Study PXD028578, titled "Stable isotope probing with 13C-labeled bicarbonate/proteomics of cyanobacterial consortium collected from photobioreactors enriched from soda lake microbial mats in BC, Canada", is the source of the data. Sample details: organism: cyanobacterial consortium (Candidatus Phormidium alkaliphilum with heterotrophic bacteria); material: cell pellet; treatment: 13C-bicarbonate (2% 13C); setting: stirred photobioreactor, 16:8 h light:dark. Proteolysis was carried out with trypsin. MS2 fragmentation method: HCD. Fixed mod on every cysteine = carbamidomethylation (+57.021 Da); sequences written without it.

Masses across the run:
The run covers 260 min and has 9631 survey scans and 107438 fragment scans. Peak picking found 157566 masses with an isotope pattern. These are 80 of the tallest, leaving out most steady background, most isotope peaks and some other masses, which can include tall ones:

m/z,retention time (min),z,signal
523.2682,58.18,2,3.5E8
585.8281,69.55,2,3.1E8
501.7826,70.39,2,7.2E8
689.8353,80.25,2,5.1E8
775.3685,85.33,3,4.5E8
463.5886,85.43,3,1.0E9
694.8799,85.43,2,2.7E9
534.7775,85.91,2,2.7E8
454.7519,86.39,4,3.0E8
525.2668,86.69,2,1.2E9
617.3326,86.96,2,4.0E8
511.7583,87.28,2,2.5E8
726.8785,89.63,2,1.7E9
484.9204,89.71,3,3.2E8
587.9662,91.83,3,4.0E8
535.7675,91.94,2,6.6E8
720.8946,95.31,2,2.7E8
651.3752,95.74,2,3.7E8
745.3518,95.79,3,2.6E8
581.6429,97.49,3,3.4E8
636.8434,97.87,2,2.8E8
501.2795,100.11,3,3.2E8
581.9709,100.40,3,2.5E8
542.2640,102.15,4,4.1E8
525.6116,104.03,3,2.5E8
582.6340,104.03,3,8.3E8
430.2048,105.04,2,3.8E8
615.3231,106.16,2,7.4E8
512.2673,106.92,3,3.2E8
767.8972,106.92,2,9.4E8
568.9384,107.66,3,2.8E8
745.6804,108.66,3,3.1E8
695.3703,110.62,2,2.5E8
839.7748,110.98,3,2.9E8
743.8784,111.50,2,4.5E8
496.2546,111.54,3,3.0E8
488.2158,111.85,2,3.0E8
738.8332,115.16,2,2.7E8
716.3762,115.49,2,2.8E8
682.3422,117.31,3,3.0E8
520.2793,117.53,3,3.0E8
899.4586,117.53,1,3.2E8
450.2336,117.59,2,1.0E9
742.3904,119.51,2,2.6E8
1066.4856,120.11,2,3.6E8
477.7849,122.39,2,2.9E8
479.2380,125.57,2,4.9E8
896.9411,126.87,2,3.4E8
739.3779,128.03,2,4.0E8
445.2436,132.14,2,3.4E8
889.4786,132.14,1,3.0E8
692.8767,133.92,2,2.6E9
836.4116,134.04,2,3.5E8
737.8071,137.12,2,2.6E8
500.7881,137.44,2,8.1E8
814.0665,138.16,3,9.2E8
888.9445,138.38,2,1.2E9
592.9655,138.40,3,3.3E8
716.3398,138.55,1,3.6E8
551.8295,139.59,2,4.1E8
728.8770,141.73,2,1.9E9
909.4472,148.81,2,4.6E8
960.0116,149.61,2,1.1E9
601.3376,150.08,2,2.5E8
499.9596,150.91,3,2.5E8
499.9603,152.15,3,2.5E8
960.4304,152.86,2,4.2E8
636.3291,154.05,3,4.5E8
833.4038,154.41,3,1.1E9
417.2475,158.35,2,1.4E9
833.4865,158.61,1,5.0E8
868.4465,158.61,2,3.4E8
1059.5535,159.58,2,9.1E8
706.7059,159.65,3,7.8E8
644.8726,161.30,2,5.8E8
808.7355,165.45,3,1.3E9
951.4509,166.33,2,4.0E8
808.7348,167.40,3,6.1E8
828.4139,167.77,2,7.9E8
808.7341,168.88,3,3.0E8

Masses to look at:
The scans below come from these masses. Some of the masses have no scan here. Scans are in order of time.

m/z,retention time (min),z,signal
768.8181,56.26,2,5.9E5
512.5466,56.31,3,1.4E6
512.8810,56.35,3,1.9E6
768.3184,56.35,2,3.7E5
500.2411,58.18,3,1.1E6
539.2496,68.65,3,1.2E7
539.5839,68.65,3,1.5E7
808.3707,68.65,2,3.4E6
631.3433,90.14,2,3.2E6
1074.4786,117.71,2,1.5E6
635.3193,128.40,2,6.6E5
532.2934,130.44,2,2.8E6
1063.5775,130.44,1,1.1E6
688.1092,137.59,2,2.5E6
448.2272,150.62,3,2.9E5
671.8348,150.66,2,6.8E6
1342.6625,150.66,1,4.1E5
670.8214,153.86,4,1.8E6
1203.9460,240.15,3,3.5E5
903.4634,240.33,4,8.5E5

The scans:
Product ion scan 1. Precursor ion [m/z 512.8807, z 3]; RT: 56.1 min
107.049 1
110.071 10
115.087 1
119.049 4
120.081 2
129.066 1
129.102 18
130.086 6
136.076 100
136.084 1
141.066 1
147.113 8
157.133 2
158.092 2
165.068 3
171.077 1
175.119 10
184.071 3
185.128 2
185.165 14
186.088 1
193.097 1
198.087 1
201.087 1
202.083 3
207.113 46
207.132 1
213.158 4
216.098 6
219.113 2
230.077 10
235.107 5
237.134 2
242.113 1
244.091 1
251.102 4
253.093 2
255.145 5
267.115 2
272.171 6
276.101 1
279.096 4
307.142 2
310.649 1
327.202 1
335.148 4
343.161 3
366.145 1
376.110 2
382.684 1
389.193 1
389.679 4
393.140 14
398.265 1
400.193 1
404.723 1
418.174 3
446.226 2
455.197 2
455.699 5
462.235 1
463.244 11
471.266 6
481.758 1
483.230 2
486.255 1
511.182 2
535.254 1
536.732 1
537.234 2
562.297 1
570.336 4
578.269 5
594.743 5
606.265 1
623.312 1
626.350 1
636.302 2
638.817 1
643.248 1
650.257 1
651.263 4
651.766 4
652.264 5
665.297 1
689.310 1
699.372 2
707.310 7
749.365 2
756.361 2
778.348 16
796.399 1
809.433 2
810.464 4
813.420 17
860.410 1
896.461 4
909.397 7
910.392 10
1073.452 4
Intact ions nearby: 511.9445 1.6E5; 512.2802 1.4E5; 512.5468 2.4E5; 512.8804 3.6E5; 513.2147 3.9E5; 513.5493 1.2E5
Best match: AYNDYMAEDCRK with an M+1 precursor (prob. 0.98)
Annotation: 147.113 [y1+]; 463.244 [y3+]; 578.269 [y4+]; 707.310 [y5+]; 778.348 [y6+]; 389.679 [y6++]; 909.397 [y7+]; 455.197 [y7++]; 536.732 [y8++]; 651.263 [y10++]; 235.107 [b2+]; 129.102 [y1-H2O+]; 130.086 [y1-NH3+]; 689.310 [y5-H2O+]; 207.113 [a2+]; 201.087 [int. AE]; 202.083 [int. ND-CO]; 230.077 [int. ND]; 251.102 [int. DY-CO]; 279.096 [int. DY]; 366.145 [int. YMA]; 393.140 [int. YND]; 136.076 [immonium Y]; 455.699 [y7++ M+1]; 537.234 [y8++ M+1]; 651.766 [y10++ M+1]; 652.264 [y10++ M+2]

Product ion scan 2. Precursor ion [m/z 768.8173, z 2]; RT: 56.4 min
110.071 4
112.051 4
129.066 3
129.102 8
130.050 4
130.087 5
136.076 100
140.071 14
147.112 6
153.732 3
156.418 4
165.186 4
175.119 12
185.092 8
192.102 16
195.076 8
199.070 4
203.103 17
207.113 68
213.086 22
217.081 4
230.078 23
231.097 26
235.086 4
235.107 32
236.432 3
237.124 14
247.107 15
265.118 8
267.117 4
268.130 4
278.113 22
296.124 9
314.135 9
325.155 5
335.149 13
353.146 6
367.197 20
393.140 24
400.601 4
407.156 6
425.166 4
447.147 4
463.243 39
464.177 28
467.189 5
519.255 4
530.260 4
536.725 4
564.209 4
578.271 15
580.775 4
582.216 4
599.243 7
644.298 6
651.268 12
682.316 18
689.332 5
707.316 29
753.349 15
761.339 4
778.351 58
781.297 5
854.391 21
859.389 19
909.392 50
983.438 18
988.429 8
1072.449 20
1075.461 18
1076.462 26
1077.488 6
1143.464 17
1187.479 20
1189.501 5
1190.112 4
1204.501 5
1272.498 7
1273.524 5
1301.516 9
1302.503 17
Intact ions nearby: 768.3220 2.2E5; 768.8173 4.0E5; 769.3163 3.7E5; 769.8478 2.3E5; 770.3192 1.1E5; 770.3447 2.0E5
Best match: AYNDYMAEDCRK with an M+1 precursor (prob. 0.99)
Annotation: 147.112 [y1+]; 463.243 [y3+]; 578.271 [y4+]; 707.316 [y5+]; 778.351 [y6+]; 909.392 [y7+]; 1072.449 [y8+]; 536.725 [y8++]; 1187.479 [y9+]; 1301.516 [y10+]; 651.268 [y10++]; 235.107 [b2+]; 464.177 [b4+]; 129.102 [y1-H2O+]; 130.087 [y1-NH3+]; 447.147 [b4-NH3+]; 207.113 [a2+]; 230.078 [int. ND]; 278.113 [int. YN]; 393.140 [int. YND]; 136.076 [immonium Y]

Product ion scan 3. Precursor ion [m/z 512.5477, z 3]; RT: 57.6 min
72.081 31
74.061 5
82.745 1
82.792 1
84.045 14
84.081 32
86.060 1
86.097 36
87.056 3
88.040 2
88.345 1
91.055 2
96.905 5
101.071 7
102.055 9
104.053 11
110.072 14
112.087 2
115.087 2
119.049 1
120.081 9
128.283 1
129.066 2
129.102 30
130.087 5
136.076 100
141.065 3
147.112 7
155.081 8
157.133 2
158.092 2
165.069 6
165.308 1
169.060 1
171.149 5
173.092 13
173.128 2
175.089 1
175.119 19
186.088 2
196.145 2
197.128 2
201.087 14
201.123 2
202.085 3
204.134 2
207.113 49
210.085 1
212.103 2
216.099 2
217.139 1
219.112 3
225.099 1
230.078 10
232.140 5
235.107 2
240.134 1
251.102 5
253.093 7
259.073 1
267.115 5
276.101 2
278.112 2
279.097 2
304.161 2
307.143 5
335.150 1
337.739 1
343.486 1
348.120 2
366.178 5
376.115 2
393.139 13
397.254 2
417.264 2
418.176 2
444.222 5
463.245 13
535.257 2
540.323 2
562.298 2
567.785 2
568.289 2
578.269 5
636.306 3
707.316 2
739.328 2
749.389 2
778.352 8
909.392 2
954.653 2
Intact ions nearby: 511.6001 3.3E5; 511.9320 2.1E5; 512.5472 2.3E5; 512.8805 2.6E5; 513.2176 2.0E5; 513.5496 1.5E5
Best match: AYNDYMAEDCRK (prob. 0.99)
Annotation: 147.112 [y1+]; 74.061 [y1++]; 463.245 [y3+]; 578.269 [y4+]; 707.316 [y5+]; 778.352 [y6+]; 909.392 [y7+]; 235.107 [b2+]; 129.102 [y1-H2O+]; 130.087 [y1-NH3+]; 207.113 [a2+]; 393.139 [int. YND]; 84.045 [immonium E-H2O]; 84.081 [immonium K-NH3]; 87.056 [immonium N]; 88.040 [immonium D]; 102.055 [immonium E]; 104.053 [immonium M]; 112.087 [immonium R-NH3]; 136.076 [immonium Y]

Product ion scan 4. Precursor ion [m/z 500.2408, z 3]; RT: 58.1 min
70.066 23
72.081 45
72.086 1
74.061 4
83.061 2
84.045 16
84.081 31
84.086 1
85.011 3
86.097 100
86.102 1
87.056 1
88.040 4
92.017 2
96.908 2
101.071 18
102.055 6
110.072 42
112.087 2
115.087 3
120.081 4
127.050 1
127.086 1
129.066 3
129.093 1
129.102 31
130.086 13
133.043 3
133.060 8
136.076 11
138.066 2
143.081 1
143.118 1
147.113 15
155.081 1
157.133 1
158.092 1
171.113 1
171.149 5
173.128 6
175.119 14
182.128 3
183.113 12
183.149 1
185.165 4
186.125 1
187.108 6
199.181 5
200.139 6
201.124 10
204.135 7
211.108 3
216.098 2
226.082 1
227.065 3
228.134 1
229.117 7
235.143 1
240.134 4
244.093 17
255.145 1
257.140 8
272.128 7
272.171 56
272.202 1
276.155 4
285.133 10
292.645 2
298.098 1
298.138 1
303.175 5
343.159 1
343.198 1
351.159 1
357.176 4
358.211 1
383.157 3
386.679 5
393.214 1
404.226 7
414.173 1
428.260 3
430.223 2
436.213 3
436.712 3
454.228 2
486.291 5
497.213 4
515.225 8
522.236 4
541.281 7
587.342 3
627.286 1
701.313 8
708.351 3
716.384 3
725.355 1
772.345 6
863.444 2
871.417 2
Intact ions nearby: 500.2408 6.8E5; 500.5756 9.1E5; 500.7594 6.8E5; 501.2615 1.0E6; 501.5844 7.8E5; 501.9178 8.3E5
Best match: IDQVGDVACHTGAR (prob. 0.99)
Annotation: 175.119 [y1+]; 303.175 [y3+]; 404.226 [y4+]; 541.281 [y5+]; 701.313 [y6+]; 351.159 [y6++]; 772.345 [y7+]; 386.679 [y7++]; 871.417 [y8+]; 436.213 [y8++]; 522.236 [y10++]; 229.117 [b2+]; 357.176 [b3+]; 627.286 [b12++]; 158.092 [y1-NH3+]; 211.108 [b2-H2O+]; 201.124 [a2+]; 343.159 [int. DQV]; 72.081 [immonium V]; 74.061 [immonium T]; 84.045 [immonium Q-NH3]; 86.097 [immonium L/I]; 88.040 [immonium D]; 101.071 [immonium Q]; 110.072 [immonium H]; 112.087 [immonium R-NH3]; 133.043 [immonium C(cam)]; 436.712 [y8++ M+1]
Likely also present: HFETPIEK, 2+, precursor 500.76. Ions: 147.113 [y1+]; 276.155 [y2+]; 285.133 [b2+]; 414.173 [b3+]; 486.291 [y4+]; 515.225 [b4+]; 587.342 [y5+]; 716.384 [y6+]; 725.355 [b6+]; 863.444 [y7+]

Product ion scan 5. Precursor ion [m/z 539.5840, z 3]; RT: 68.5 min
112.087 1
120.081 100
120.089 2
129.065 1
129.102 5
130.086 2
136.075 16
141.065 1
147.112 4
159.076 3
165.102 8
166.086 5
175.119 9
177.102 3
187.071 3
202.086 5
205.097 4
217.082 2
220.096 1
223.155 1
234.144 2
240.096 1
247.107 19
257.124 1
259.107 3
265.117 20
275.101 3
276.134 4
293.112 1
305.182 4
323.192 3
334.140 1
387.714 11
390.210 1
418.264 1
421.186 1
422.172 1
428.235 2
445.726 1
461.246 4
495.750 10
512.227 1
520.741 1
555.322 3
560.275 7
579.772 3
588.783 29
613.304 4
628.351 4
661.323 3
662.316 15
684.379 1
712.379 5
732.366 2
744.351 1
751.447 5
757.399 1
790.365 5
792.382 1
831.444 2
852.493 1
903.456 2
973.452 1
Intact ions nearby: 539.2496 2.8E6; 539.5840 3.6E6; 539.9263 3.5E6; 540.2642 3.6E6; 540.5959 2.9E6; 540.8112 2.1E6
Best match: EYFGETDETVNRR with an M+1 precursor (prob. 0.99)
Annotation: 175.119 [y1+]; 323.192 [y5++]; 387.714 [y6++]; 495.750 [y8++]; 560.275 [y9++]; 588.783 [y10++]; 662.316 [y11++]; 293.112 [b2+]; 428.235 [y3-NH3+]; 628.351 [y5-NH3+]; 757.399 [y6-NH3+]; 579.772 [y10-H2O++]; 275.101 [b2-H2O+]; 422.172 [b3-H2O+]; 265.117 [a2+]; 159.076 [int. GE-CO]; 177.102 [int. FG-CO]; 187.071 [int. GE]; 205.097 [int. FG]; 217.082 [int. TD]; 334.140 [int. FGE]; 112.087 [immonium R-NH3]; 120.081 [immonium F]; 136.075 [immonium Y]

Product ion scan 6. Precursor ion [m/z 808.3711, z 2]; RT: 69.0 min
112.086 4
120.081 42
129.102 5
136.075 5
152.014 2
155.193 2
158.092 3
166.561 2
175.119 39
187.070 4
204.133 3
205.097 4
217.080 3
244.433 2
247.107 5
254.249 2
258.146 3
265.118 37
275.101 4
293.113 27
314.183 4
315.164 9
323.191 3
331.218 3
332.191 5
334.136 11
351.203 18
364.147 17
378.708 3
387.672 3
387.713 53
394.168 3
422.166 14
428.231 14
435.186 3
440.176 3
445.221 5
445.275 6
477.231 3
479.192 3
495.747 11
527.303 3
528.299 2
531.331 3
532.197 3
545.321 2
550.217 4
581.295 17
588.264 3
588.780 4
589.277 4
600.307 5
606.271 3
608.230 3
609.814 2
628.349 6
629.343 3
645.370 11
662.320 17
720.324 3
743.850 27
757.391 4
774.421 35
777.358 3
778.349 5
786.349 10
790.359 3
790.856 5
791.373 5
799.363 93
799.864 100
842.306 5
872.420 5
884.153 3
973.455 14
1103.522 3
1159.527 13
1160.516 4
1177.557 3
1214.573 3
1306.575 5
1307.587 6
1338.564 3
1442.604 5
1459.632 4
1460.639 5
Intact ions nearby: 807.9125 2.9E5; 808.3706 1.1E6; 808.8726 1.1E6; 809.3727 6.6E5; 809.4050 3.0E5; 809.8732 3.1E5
Best match: EYFGETDETVNRR (prob. 0.99)
Annotation: 175.119 [y1+]; 331.218 [y2+]; 645.370 [y5+]; 774.421 [y6+]; 387.713 [y6++]; 445.221 [y7++]; 495.747 [y8++]; 588.780 [y10++]; 662.320 [y11++]; 743.850 [y12++]; 293.113 [b2+]; 440.176 [b3+]; 842.306 [b7+]; 158.092 [y1-NH3+]; 428.231 [y3-NH3+]; 527.303 [y4-NH3+]; 628.349 [y5-NH3+]; 757.391 [y6-NH3+]; 378.708 [y6-H2O++]; 872.420 [y7-NH3+]; 973.455 [y8-NH3+]; 1159.527 [y10-NH3+]; 1306.575 [y11-NH3+]; 275.101 [b2-H2O+]; 422.166 [b3-H2O+]; 479.192 [b4-H2O+]; 608.230 [b5-H2O+]; 265.118 [a2+]; 799.363 [prec-H2O++]; 799.864 [prec-NH3++]; 187.070 [int. GE]; 205.097 [int. FG]; 217.080 [int. TD]; 315.164 [int. TVN]; 334.136 [int. FGE]; 435.186 [int. FGET]; 112.086 [immonium R-NH3]; 120.081 [immonium F]; 136.075 [immonium Y]; 589.277 [y10++ M+1]; 1307.587 [y11-NH3+ M+1]

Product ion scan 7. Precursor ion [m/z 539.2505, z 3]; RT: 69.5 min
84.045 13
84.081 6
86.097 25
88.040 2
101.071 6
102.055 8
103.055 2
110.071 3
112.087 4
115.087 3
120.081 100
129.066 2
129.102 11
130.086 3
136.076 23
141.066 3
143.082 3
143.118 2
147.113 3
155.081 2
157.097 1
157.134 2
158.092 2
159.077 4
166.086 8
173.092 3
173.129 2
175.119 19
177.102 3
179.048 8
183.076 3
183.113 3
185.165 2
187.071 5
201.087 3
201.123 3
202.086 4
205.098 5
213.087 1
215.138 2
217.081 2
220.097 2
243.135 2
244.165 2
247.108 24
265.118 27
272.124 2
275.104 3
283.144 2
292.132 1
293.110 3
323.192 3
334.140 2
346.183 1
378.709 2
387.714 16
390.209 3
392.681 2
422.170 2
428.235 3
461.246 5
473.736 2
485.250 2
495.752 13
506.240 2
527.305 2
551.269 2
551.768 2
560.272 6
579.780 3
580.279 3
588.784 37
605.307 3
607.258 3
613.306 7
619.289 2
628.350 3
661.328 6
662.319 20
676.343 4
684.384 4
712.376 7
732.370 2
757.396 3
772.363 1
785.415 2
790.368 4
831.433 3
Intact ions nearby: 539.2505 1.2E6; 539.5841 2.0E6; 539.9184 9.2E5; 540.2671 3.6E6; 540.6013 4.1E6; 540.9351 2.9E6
Same neutral mass as scan 6, at another charge. Shared peaks include that scan's b2+, y1+, y6++, y8++, y10++ and y11++.
Best match: EYFGETDETVNRR (prob. 0.99)
Annotation: 175.119 [y1+]; 323.192 [y5++]; 387.714 [y6++]; 495.752 [y8++]; 560.272 [y9++]; 588.784 [y10++]; 662.319 [y11++]; 293.110 [b2+]; 158.092 [y1-NH3+]; 428.235 [y3-NH3+]; 527.305 [y4-NH3+]; 628.350 [y5-NH3+]; 757.396 [y6-NH3+]; 378.709 [y6-H2O++]; 551.269 [y9-H2O++]; 579.780 [y10-H2O++]; 275.104 [b2-H2O+]; 422.170 [b3-H2O+]; 102.055 [a1+]; 265.118 [a2+]; 159.077 [int. GE-CO]; 173.129 [int. TV-CO]; 177.102 [int. FG-CO]; 183.113 [int. TV-H2O]; 187.071 [int. GE]; 201.123 [int. TV]; 205.098 [int. FG]; 217.081 [int. TD]; 334.140 [int. FGE]; 84.045 [immonium E-H2O]; 88.040 [immonium D]; 112.087 [immonium R-NH3]; 120.081 [immonium F]; 136.076 [immonium Y]; 551.768 [y9-H2O++ M+1]; 580.279 [y10-H2O++ M+1]

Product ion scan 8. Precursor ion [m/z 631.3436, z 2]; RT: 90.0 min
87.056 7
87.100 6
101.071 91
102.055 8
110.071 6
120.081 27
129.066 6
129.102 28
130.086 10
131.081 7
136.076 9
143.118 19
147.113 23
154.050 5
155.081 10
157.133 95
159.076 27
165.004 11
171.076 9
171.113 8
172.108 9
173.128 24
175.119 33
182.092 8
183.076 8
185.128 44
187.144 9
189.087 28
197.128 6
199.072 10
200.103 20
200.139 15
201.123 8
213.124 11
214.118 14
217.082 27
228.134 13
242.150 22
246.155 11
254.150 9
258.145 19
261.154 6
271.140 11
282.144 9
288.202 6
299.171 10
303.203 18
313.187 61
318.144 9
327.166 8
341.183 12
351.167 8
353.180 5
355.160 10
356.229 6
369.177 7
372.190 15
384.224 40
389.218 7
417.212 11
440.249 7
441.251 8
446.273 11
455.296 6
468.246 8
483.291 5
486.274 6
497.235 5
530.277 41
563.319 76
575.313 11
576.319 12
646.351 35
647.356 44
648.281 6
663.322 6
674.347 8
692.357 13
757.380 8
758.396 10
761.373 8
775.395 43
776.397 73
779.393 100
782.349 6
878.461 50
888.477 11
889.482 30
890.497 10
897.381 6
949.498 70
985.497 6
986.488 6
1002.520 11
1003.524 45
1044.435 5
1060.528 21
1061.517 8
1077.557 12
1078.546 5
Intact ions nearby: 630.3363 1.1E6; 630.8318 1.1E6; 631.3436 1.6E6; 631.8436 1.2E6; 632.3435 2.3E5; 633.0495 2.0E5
Best match: ALQAVSEPYGVK (prob. 0.99)
Annotation: 147.113 [y1+]; 303.203 [y3+]; 563.319 [y5+]; 692.357 [y6+]; 779.393 [y7+]; 878.461 [y8+]; 949.498 [y9+]; 1077.557 [y10+]; 185.128 [b2+]; 313.187 [b3+]; 384.224 [b4+]; 483.291 [b5+]; 129.102 [y1-H2O+]; 130.086 [y1-NH3+]; 674.347 [y6-H2O+]; 1060.528 [y10-NH3+]; 530.277 [y10-H2O++]; 157.133 [a2+]; 356.229 [a4+]; 455.296 [a5+]; 299.171 [int. QAV]; 318.144 [int. PYG]; 417.212 [int. PYGV]; 101.071 [immonium Q]; 102.055 [immonium E]; 136.076 [immonium Y]
Likely also present: TGVNLEAETVAR, 2+, precursor 630.33. Ions: 159.076 [b2+]; 175.119 [y1+]; 246.155 [y2+]; 258.145 [b3+]; 372.190 [b4+]; 446.273 [y4+]; 575.313 [y5+]; 646.351 [y6+]; 775.395 [y7+]; 888.477 [y8+]; 1002.520 [y9+]

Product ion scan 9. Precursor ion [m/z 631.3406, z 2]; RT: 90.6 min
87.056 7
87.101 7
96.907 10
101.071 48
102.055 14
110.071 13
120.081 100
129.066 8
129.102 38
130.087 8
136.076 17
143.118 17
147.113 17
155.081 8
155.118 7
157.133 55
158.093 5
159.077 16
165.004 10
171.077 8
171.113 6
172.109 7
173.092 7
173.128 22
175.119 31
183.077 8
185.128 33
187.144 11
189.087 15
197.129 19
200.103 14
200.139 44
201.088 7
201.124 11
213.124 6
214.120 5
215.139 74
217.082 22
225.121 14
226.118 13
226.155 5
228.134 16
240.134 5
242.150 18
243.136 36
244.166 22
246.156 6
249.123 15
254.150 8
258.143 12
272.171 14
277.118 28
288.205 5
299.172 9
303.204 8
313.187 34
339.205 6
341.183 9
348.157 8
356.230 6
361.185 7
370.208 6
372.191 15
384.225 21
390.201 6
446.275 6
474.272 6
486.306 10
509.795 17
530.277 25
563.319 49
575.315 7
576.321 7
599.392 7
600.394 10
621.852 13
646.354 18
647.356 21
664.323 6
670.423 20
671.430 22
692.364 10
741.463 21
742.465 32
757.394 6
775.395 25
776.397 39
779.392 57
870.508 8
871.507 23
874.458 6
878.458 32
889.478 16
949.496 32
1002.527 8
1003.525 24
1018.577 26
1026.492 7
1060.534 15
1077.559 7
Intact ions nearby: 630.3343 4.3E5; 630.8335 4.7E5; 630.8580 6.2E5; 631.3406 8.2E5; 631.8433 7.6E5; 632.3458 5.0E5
Same precursor as scan 8. Recurring here: scan 8's y1+, y3+, y5+, y6+, y7+, y8+, y9+ and y10+.
Best match: ALQAVSEPYGVK (prob. 0.99)
Annotation: 147.113 [y1+]; 303.204 [y3+]; 563.319 [y5+]; 692.364 [y6+]; 779.392 [y7+]; 390.201 [y7++]; 878.458 [y8+]; 949.496 [y9+]; 1077.559 [y10+]; 185.128 [b2+]; 313.187 [b3+]; 384.225 [b4+]; 129.102 [y1-H2O+]; 130.087 [y1-NH3+]; 1060.534 [y10-NH3+]; 530.277 [y10-H2O++]; 157.133 [a2+]; 356.230 [a4+]; 240.134 [int. AVS-H2O]; 258.143 [int. AVS]; 299.172 [int. QAV]; 101.071 [immonium Q]; 102.055 [immonium E]; 136.076 [immonium Y]

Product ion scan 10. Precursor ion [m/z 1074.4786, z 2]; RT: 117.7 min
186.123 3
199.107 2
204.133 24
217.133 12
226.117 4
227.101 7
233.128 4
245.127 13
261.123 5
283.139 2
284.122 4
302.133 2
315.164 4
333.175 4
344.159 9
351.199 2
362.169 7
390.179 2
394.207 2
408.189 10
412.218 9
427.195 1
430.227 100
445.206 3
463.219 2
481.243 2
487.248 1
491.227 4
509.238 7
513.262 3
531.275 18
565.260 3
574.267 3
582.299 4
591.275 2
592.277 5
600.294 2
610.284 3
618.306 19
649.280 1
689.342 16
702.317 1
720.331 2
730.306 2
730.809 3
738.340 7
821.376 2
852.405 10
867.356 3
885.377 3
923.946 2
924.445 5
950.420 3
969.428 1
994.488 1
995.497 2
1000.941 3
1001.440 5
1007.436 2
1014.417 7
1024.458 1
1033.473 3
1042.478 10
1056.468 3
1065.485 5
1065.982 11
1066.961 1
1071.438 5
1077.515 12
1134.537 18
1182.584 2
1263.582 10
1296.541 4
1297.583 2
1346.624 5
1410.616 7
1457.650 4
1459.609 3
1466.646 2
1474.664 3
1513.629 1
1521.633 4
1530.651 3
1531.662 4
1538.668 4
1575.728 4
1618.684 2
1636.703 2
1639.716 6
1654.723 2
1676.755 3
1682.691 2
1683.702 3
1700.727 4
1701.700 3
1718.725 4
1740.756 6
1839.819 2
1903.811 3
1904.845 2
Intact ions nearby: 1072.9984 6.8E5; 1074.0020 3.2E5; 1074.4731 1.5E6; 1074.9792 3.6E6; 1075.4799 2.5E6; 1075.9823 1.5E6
Best match: no reliable match

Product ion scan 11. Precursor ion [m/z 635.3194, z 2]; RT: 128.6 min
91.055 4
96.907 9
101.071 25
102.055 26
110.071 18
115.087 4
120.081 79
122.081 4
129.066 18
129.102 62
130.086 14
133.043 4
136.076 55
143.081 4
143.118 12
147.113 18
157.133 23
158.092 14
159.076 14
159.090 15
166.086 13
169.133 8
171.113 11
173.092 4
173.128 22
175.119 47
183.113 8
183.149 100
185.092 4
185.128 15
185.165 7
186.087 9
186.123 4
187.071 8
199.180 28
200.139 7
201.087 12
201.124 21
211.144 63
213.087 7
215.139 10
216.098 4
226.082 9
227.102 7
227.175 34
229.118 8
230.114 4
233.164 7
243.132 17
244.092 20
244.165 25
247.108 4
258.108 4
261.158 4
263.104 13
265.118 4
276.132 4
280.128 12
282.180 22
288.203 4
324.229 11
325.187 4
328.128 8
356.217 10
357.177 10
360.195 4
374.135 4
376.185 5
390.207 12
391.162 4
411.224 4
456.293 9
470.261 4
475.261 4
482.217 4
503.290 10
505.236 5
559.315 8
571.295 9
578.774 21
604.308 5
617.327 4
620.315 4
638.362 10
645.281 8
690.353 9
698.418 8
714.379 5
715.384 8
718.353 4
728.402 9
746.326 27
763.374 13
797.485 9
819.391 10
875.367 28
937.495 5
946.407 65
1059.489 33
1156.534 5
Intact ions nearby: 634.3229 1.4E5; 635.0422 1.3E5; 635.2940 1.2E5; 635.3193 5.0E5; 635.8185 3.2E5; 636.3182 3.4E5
Best match: LPLAETYCFR (prob. 0.99)
Annotation: 175.119 [y1+]; 482.217 [y3+]; 645.281 [y4+]; 746.326 [y5+]; 875.367 [y6+]; 946.407 [y7+]; 1059.489 [y8+]; 1156.534 [y9+]; 578.774 [y9++]; 211.144 [b2+]; 324.229 [b3+]; 158.092 [y1-NH3+]; 183.149 [a2+]; 282.180 [int. PLA]; 411.224 [int. PLAE]; 102.055 [immonium E]; 120.081 [immonium F]; 133.043 [immonium C(cam)]; 136.076 [immonium Y]

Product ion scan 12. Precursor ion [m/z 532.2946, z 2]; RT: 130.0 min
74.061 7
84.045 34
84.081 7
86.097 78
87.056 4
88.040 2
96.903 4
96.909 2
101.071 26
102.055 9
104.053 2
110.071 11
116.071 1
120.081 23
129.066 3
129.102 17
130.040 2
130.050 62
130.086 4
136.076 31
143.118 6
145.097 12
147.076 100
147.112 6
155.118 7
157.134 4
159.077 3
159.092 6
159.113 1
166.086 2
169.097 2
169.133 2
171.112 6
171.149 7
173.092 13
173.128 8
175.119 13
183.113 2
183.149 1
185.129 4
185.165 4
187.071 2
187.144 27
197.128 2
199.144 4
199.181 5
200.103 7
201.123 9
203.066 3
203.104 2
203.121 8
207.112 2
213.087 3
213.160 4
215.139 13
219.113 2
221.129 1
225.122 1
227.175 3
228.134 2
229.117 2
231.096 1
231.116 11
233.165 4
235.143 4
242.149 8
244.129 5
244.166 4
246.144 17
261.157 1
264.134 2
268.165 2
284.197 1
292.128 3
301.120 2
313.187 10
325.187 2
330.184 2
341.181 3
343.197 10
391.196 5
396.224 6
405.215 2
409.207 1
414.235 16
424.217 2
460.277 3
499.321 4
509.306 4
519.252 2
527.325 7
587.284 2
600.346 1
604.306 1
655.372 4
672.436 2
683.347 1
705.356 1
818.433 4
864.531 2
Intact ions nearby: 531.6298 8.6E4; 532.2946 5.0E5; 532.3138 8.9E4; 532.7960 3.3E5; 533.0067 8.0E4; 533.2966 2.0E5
Best match: TLQAIQYVQ (prob. 0.99)
Annotation: 147.076 [y1+]; 246.144 [y2+]; 409.207 [y3+]; 215.139 [b2+]; 343.197 [b3+]; 414.235 [b4+]; 655.372 [b6+]; 818.433 [b7+]; 129.066 [y1-H2O+]; 130.050 [y1-NH3+]; 228.134 [y2-H2O+]; 229.117 [y2-NH3+]; 391.196 [y3-H2O+]; 519.252 [y4-H2O+]; 197.128 [b2-H2O+]; 325.187 [b3-H2O+]; 396.224 [b4-H2O+]; 509.306 [b5-H2O+]; 74.061 [a1+]; 187.144 [a2+]; 157.134 [int. AI-CO]; 185.129 [int. AI]; 200.103 [int. QA]; 242.149 [int. LQ]; 264.134 [int. QY-CO]; 292.128 [int. QY]; 313.187 [int. LQA]; 405.215 [int. IQY]; 84.045 [immonium Q-NH3]; 86.097 [immonium L/I]; 101.071 [immonium Q]; 136.076 [immonium Y]

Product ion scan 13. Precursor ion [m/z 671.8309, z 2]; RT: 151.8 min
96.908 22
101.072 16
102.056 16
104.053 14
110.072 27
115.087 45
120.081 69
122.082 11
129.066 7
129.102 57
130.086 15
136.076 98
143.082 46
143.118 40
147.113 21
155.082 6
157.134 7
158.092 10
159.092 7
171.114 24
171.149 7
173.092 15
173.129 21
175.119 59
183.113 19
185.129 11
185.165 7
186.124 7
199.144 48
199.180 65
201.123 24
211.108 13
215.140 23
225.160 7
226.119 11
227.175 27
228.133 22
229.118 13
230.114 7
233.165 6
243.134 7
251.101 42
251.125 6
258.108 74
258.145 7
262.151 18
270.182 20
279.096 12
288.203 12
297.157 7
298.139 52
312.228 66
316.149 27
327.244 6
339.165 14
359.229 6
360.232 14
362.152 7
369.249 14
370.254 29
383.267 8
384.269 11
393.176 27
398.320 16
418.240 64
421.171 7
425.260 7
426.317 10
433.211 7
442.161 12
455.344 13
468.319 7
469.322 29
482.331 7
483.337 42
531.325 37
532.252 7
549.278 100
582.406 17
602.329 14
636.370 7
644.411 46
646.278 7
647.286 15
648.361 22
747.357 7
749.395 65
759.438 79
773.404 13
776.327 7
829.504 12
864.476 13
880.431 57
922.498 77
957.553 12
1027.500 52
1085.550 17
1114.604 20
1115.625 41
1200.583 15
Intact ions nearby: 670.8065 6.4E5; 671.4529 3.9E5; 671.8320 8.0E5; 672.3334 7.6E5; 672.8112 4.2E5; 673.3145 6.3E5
Best match: AADYYDLLGVSR (prob. 0.90)
Annotation: 175.119 [y1+]; 262.151 [y2+]; 418.240 [y4+]; 531.325 [y5+]; 644.411 [y6+]; 759.438 [y7+]; 922.498 [y8+]; 1200.583 [y10+]; 143.082 [b2+]; 258.108 [b3+]; 421.171 [b4+]; 158.092 [y1-NH3+]; 115.087 [a2+]; 230.114 [a3+]; 393.176 [a4+]; 270.182 [int. LGV]; 383.267 [int. LLGV]; 442.161 [int. DYY]; 136.076 [immonium Y]

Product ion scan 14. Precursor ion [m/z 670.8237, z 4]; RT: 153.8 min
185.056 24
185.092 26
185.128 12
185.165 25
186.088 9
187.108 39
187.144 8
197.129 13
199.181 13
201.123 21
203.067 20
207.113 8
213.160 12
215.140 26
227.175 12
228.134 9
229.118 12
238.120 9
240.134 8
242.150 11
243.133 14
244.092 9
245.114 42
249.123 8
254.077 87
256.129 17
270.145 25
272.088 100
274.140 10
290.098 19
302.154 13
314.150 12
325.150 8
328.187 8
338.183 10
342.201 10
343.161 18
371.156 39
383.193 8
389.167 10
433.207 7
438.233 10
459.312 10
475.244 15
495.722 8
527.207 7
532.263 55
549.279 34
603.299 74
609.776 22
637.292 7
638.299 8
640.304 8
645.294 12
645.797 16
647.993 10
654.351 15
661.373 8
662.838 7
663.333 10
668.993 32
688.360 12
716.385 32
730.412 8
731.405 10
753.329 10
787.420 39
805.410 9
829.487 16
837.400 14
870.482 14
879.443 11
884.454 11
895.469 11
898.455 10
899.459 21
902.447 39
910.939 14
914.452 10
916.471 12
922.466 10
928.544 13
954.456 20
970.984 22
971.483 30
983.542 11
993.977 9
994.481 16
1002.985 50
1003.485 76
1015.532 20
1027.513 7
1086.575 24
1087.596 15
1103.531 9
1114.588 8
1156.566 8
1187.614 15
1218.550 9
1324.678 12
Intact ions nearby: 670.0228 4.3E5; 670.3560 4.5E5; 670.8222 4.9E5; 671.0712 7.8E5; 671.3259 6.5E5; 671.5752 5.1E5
Best match: DSSVSSLPSFTTM[Oxidation]HTALDALAGHYR (prob. 0.99)
Annotation: 338.183 [y2+]; 475.244 [y3+]; 532.263 [y4+]; 603.299 [y5+]; 302.154 [y5++]; 716.385 [y6+]; 787.420 [y7+]; 902.447 [y8+]; 1015.532 [y9+]; 1086.575 [y10+]; 1187.614 [y11+]; 1324.678 [y12+]; 662.838 [y12++]; 837.400 [y15++]; 910.939 [y16++]; 954.456 [y17++]; 1002.985 [y18++]; 668.993 [y18+++]; 203.067 [b2+]; 290.098 [b3+]; 389.167 [b4+]; 1103.531 [b22++]; 805.410 [y15-CH4SO++]; 970.984 [y18-CH4SO++]; 993.977 [y18-H2O++]; 994.481 [y18-NH3++]; 185.056 [b2-H2O+]; 272.088 [b3-H2O+]; 371.156 [b4-H2O+]; 185.092 [int. PS]; 185.128 [int. AL]; 187.108 [int. SV]; 201.123 [int. SL]; 229.118 [int. LD]; 242.150 [int. LAG]; 249.123 [int. FT]; 256.129 [int. SSV-H2O]; 274.140 [int. SSV]; 433.207 [int. PSFT]; 971.483 [y18-CH4SO++ M+1]; 1003.485 [y18++ M+1]

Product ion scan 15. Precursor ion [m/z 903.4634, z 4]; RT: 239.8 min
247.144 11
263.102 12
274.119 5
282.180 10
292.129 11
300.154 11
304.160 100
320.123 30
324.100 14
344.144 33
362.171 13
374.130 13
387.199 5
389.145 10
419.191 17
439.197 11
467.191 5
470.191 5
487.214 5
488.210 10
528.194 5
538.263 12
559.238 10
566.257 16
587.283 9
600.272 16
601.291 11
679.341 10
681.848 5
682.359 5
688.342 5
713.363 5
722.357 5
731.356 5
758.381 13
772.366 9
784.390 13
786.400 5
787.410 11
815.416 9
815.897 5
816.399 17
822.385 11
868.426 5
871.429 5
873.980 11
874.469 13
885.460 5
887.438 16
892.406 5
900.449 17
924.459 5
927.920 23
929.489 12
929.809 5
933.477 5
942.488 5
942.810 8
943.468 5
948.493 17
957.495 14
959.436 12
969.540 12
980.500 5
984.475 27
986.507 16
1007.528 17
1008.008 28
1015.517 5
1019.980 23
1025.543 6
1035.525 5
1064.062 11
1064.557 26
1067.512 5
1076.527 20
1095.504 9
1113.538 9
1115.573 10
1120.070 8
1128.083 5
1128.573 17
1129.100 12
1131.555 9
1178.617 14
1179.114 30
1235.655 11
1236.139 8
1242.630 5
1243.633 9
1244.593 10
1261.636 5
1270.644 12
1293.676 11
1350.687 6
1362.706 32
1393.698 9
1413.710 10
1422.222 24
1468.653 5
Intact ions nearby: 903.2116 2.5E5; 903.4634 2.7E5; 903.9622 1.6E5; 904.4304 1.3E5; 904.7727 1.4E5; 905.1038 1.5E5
Best match: VFDGFSIGSNDLTQLTLGLDRDSGLVAHIFDER with an M+3 precursor (prob. 0.60); else VFDGFSIGSN[Deamidated]DLTQLTLGLDRDSGLVAHIFDER with an M+2 precursor (prob. 0.20); else VFDGFSIGSNDLTQ[Deamidated]LTLGLDRDSGLVAHIFDER with an M+2 precursor (prob. 0.20)
A deamidated peptide is hard to tell from a heavier isotope of the unmodified one.
Annotation, assuming the first: 304.160 [y2+]; 679.341 [y5+]; 816.399 [y6+]; 887.438 [y7+]; 986.507 [y8+]; 1243.633 [y11+]; 900.449 [y16++]; 1007.528 [y18++]; 1064.062 [y19++]; 1128.083 [y20++]; 1178.617 [y21++]; 247.144 [b2+]; 362.171 [b3+]; 419.191 [b4+]; 566.257 [b5+]; 948.493 [y17-NH3++]; 892.406 [b9-H2O+]; 538.263 [a5+]; 274.119 [int. GFS-H2O]; 292.129 [int. GFS]; 320.123 [int. FDG]; 374.130 [int. GSND]; 467.191 [int. FDGF]; 1064.557 [y19++ M+1]; 1179.114 [y21++ M+1]

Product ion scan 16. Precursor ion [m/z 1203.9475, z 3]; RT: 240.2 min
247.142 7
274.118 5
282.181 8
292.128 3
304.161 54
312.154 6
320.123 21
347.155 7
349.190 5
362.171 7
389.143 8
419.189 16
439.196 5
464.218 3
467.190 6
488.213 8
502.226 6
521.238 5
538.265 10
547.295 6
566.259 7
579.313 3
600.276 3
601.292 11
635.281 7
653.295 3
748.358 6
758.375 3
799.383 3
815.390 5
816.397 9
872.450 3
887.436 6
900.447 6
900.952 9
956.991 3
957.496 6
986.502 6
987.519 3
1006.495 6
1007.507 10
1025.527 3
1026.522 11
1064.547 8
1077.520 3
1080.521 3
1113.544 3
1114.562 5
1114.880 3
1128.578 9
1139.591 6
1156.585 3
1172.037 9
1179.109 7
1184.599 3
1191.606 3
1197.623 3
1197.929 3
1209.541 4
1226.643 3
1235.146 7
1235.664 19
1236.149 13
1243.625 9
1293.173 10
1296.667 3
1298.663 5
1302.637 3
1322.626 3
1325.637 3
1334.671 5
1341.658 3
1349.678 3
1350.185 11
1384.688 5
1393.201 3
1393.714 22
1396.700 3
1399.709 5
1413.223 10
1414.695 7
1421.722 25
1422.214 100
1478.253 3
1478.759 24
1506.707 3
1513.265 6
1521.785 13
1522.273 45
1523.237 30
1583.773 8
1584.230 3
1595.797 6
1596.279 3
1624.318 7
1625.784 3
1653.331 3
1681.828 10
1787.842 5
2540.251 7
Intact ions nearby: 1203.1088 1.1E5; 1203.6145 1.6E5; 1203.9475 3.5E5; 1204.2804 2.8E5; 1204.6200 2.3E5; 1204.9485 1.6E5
Best match: VFDGFSIGSNDLTQ[Deamidated]LTLGLDRDSGLVAHIFDER with an M+1 precursor (prob. 0.90)
Annotation: 304.161 [y2+]; 816.397 [y6+]; 887.436 [y7+]; 986.502 [y8+]; 1243.625 [y11+]; 815.390 [y14++]; 900.447 [y16++]; 956.991 [y17++]; 1007.507 [y18++]; 1128.578 [y20++]; 1179.109 [y21++]; 1235.664 [y22++]; 1293.173 [y23++]; 1350.185 [y24++]; 1393.714 [y25++]; 1422.214 [y26++]; 1478.759 [y27++]; 1624.318 [y30++]; 1681.828 [y31++]; 247.142 [b2+]; 362.171 [b3+]; 419.189 [b4+]; 566.259 [b5+]; 653.295 [b6+]; 1522.273 [b29++]; 1595.797 [b30++]; 1653.331 [b31++]; 799.383 [y6-NH3+]; 1139.591 [y10-NH3+]; 1341.658 [y12-NH3+]; 1226.643 [y22-H2O++]; 1384.688 [y25-H2O++]; 1413.223 [y26-H2O++]; 635.281 [b6-H2O+]; 748.358 [b7-H2O+]; 1513.265 [b29-H2O++]; 538.265 [a5+]; 1197.929 [prec-NH3+++]; 274.118 [int. GFS-H2O]; 292.128 [int. GFS]; 320.123 [int. FDG]; 467.190 [int. FDGF]; 900.952 [y16++ M+1]; 957.496 [y17++ M+1]

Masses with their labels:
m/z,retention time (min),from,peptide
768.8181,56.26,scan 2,AYNDYMAEDCRK with an M+1 precursor
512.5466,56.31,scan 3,AYNDYMAEDCRK
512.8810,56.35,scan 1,AYNDYMAEDCRK with an M+1 precursor
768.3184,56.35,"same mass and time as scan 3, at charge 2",AYNDYMAEDCRK
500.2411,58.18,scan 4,IDQVGDVACHTGAR
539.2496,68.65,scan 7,EYFGETDETVNRR
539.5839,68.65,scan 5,EYFGETDETVNRR with an M+1 precursor
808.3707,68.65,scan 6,EYFGETDETVNRR
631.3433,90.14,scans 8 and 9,ALQAVSEPYGVK
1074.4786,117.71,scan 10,unassigned
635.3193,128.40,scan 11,LPLAETYCFR
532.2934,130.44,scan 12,TLQAIQYVQ
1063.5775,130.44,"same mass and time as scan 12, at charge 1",TLQAIQYVQ
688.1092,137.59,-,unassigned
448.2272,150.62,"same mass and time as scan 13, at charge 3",AADYYDLLGVSR
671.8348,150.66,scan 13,AADYYDLLGVSR
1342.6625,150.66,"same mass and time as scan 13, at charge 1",AADYYDLLGVSR
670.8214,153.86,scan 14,DSSVSSLPSFTTM[Oxidation]HTALDALAGHYR
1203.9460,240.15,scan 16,VFDGFSIGSNDLTQ[Deamidated]LTLGLDRDSGLVAHIFDER with an M+1 precursor
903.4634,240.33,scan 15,VFDGFSIGSNDLTQLTLGLDRDSGLVAHIFDER with an M+3 precursor (uncertain)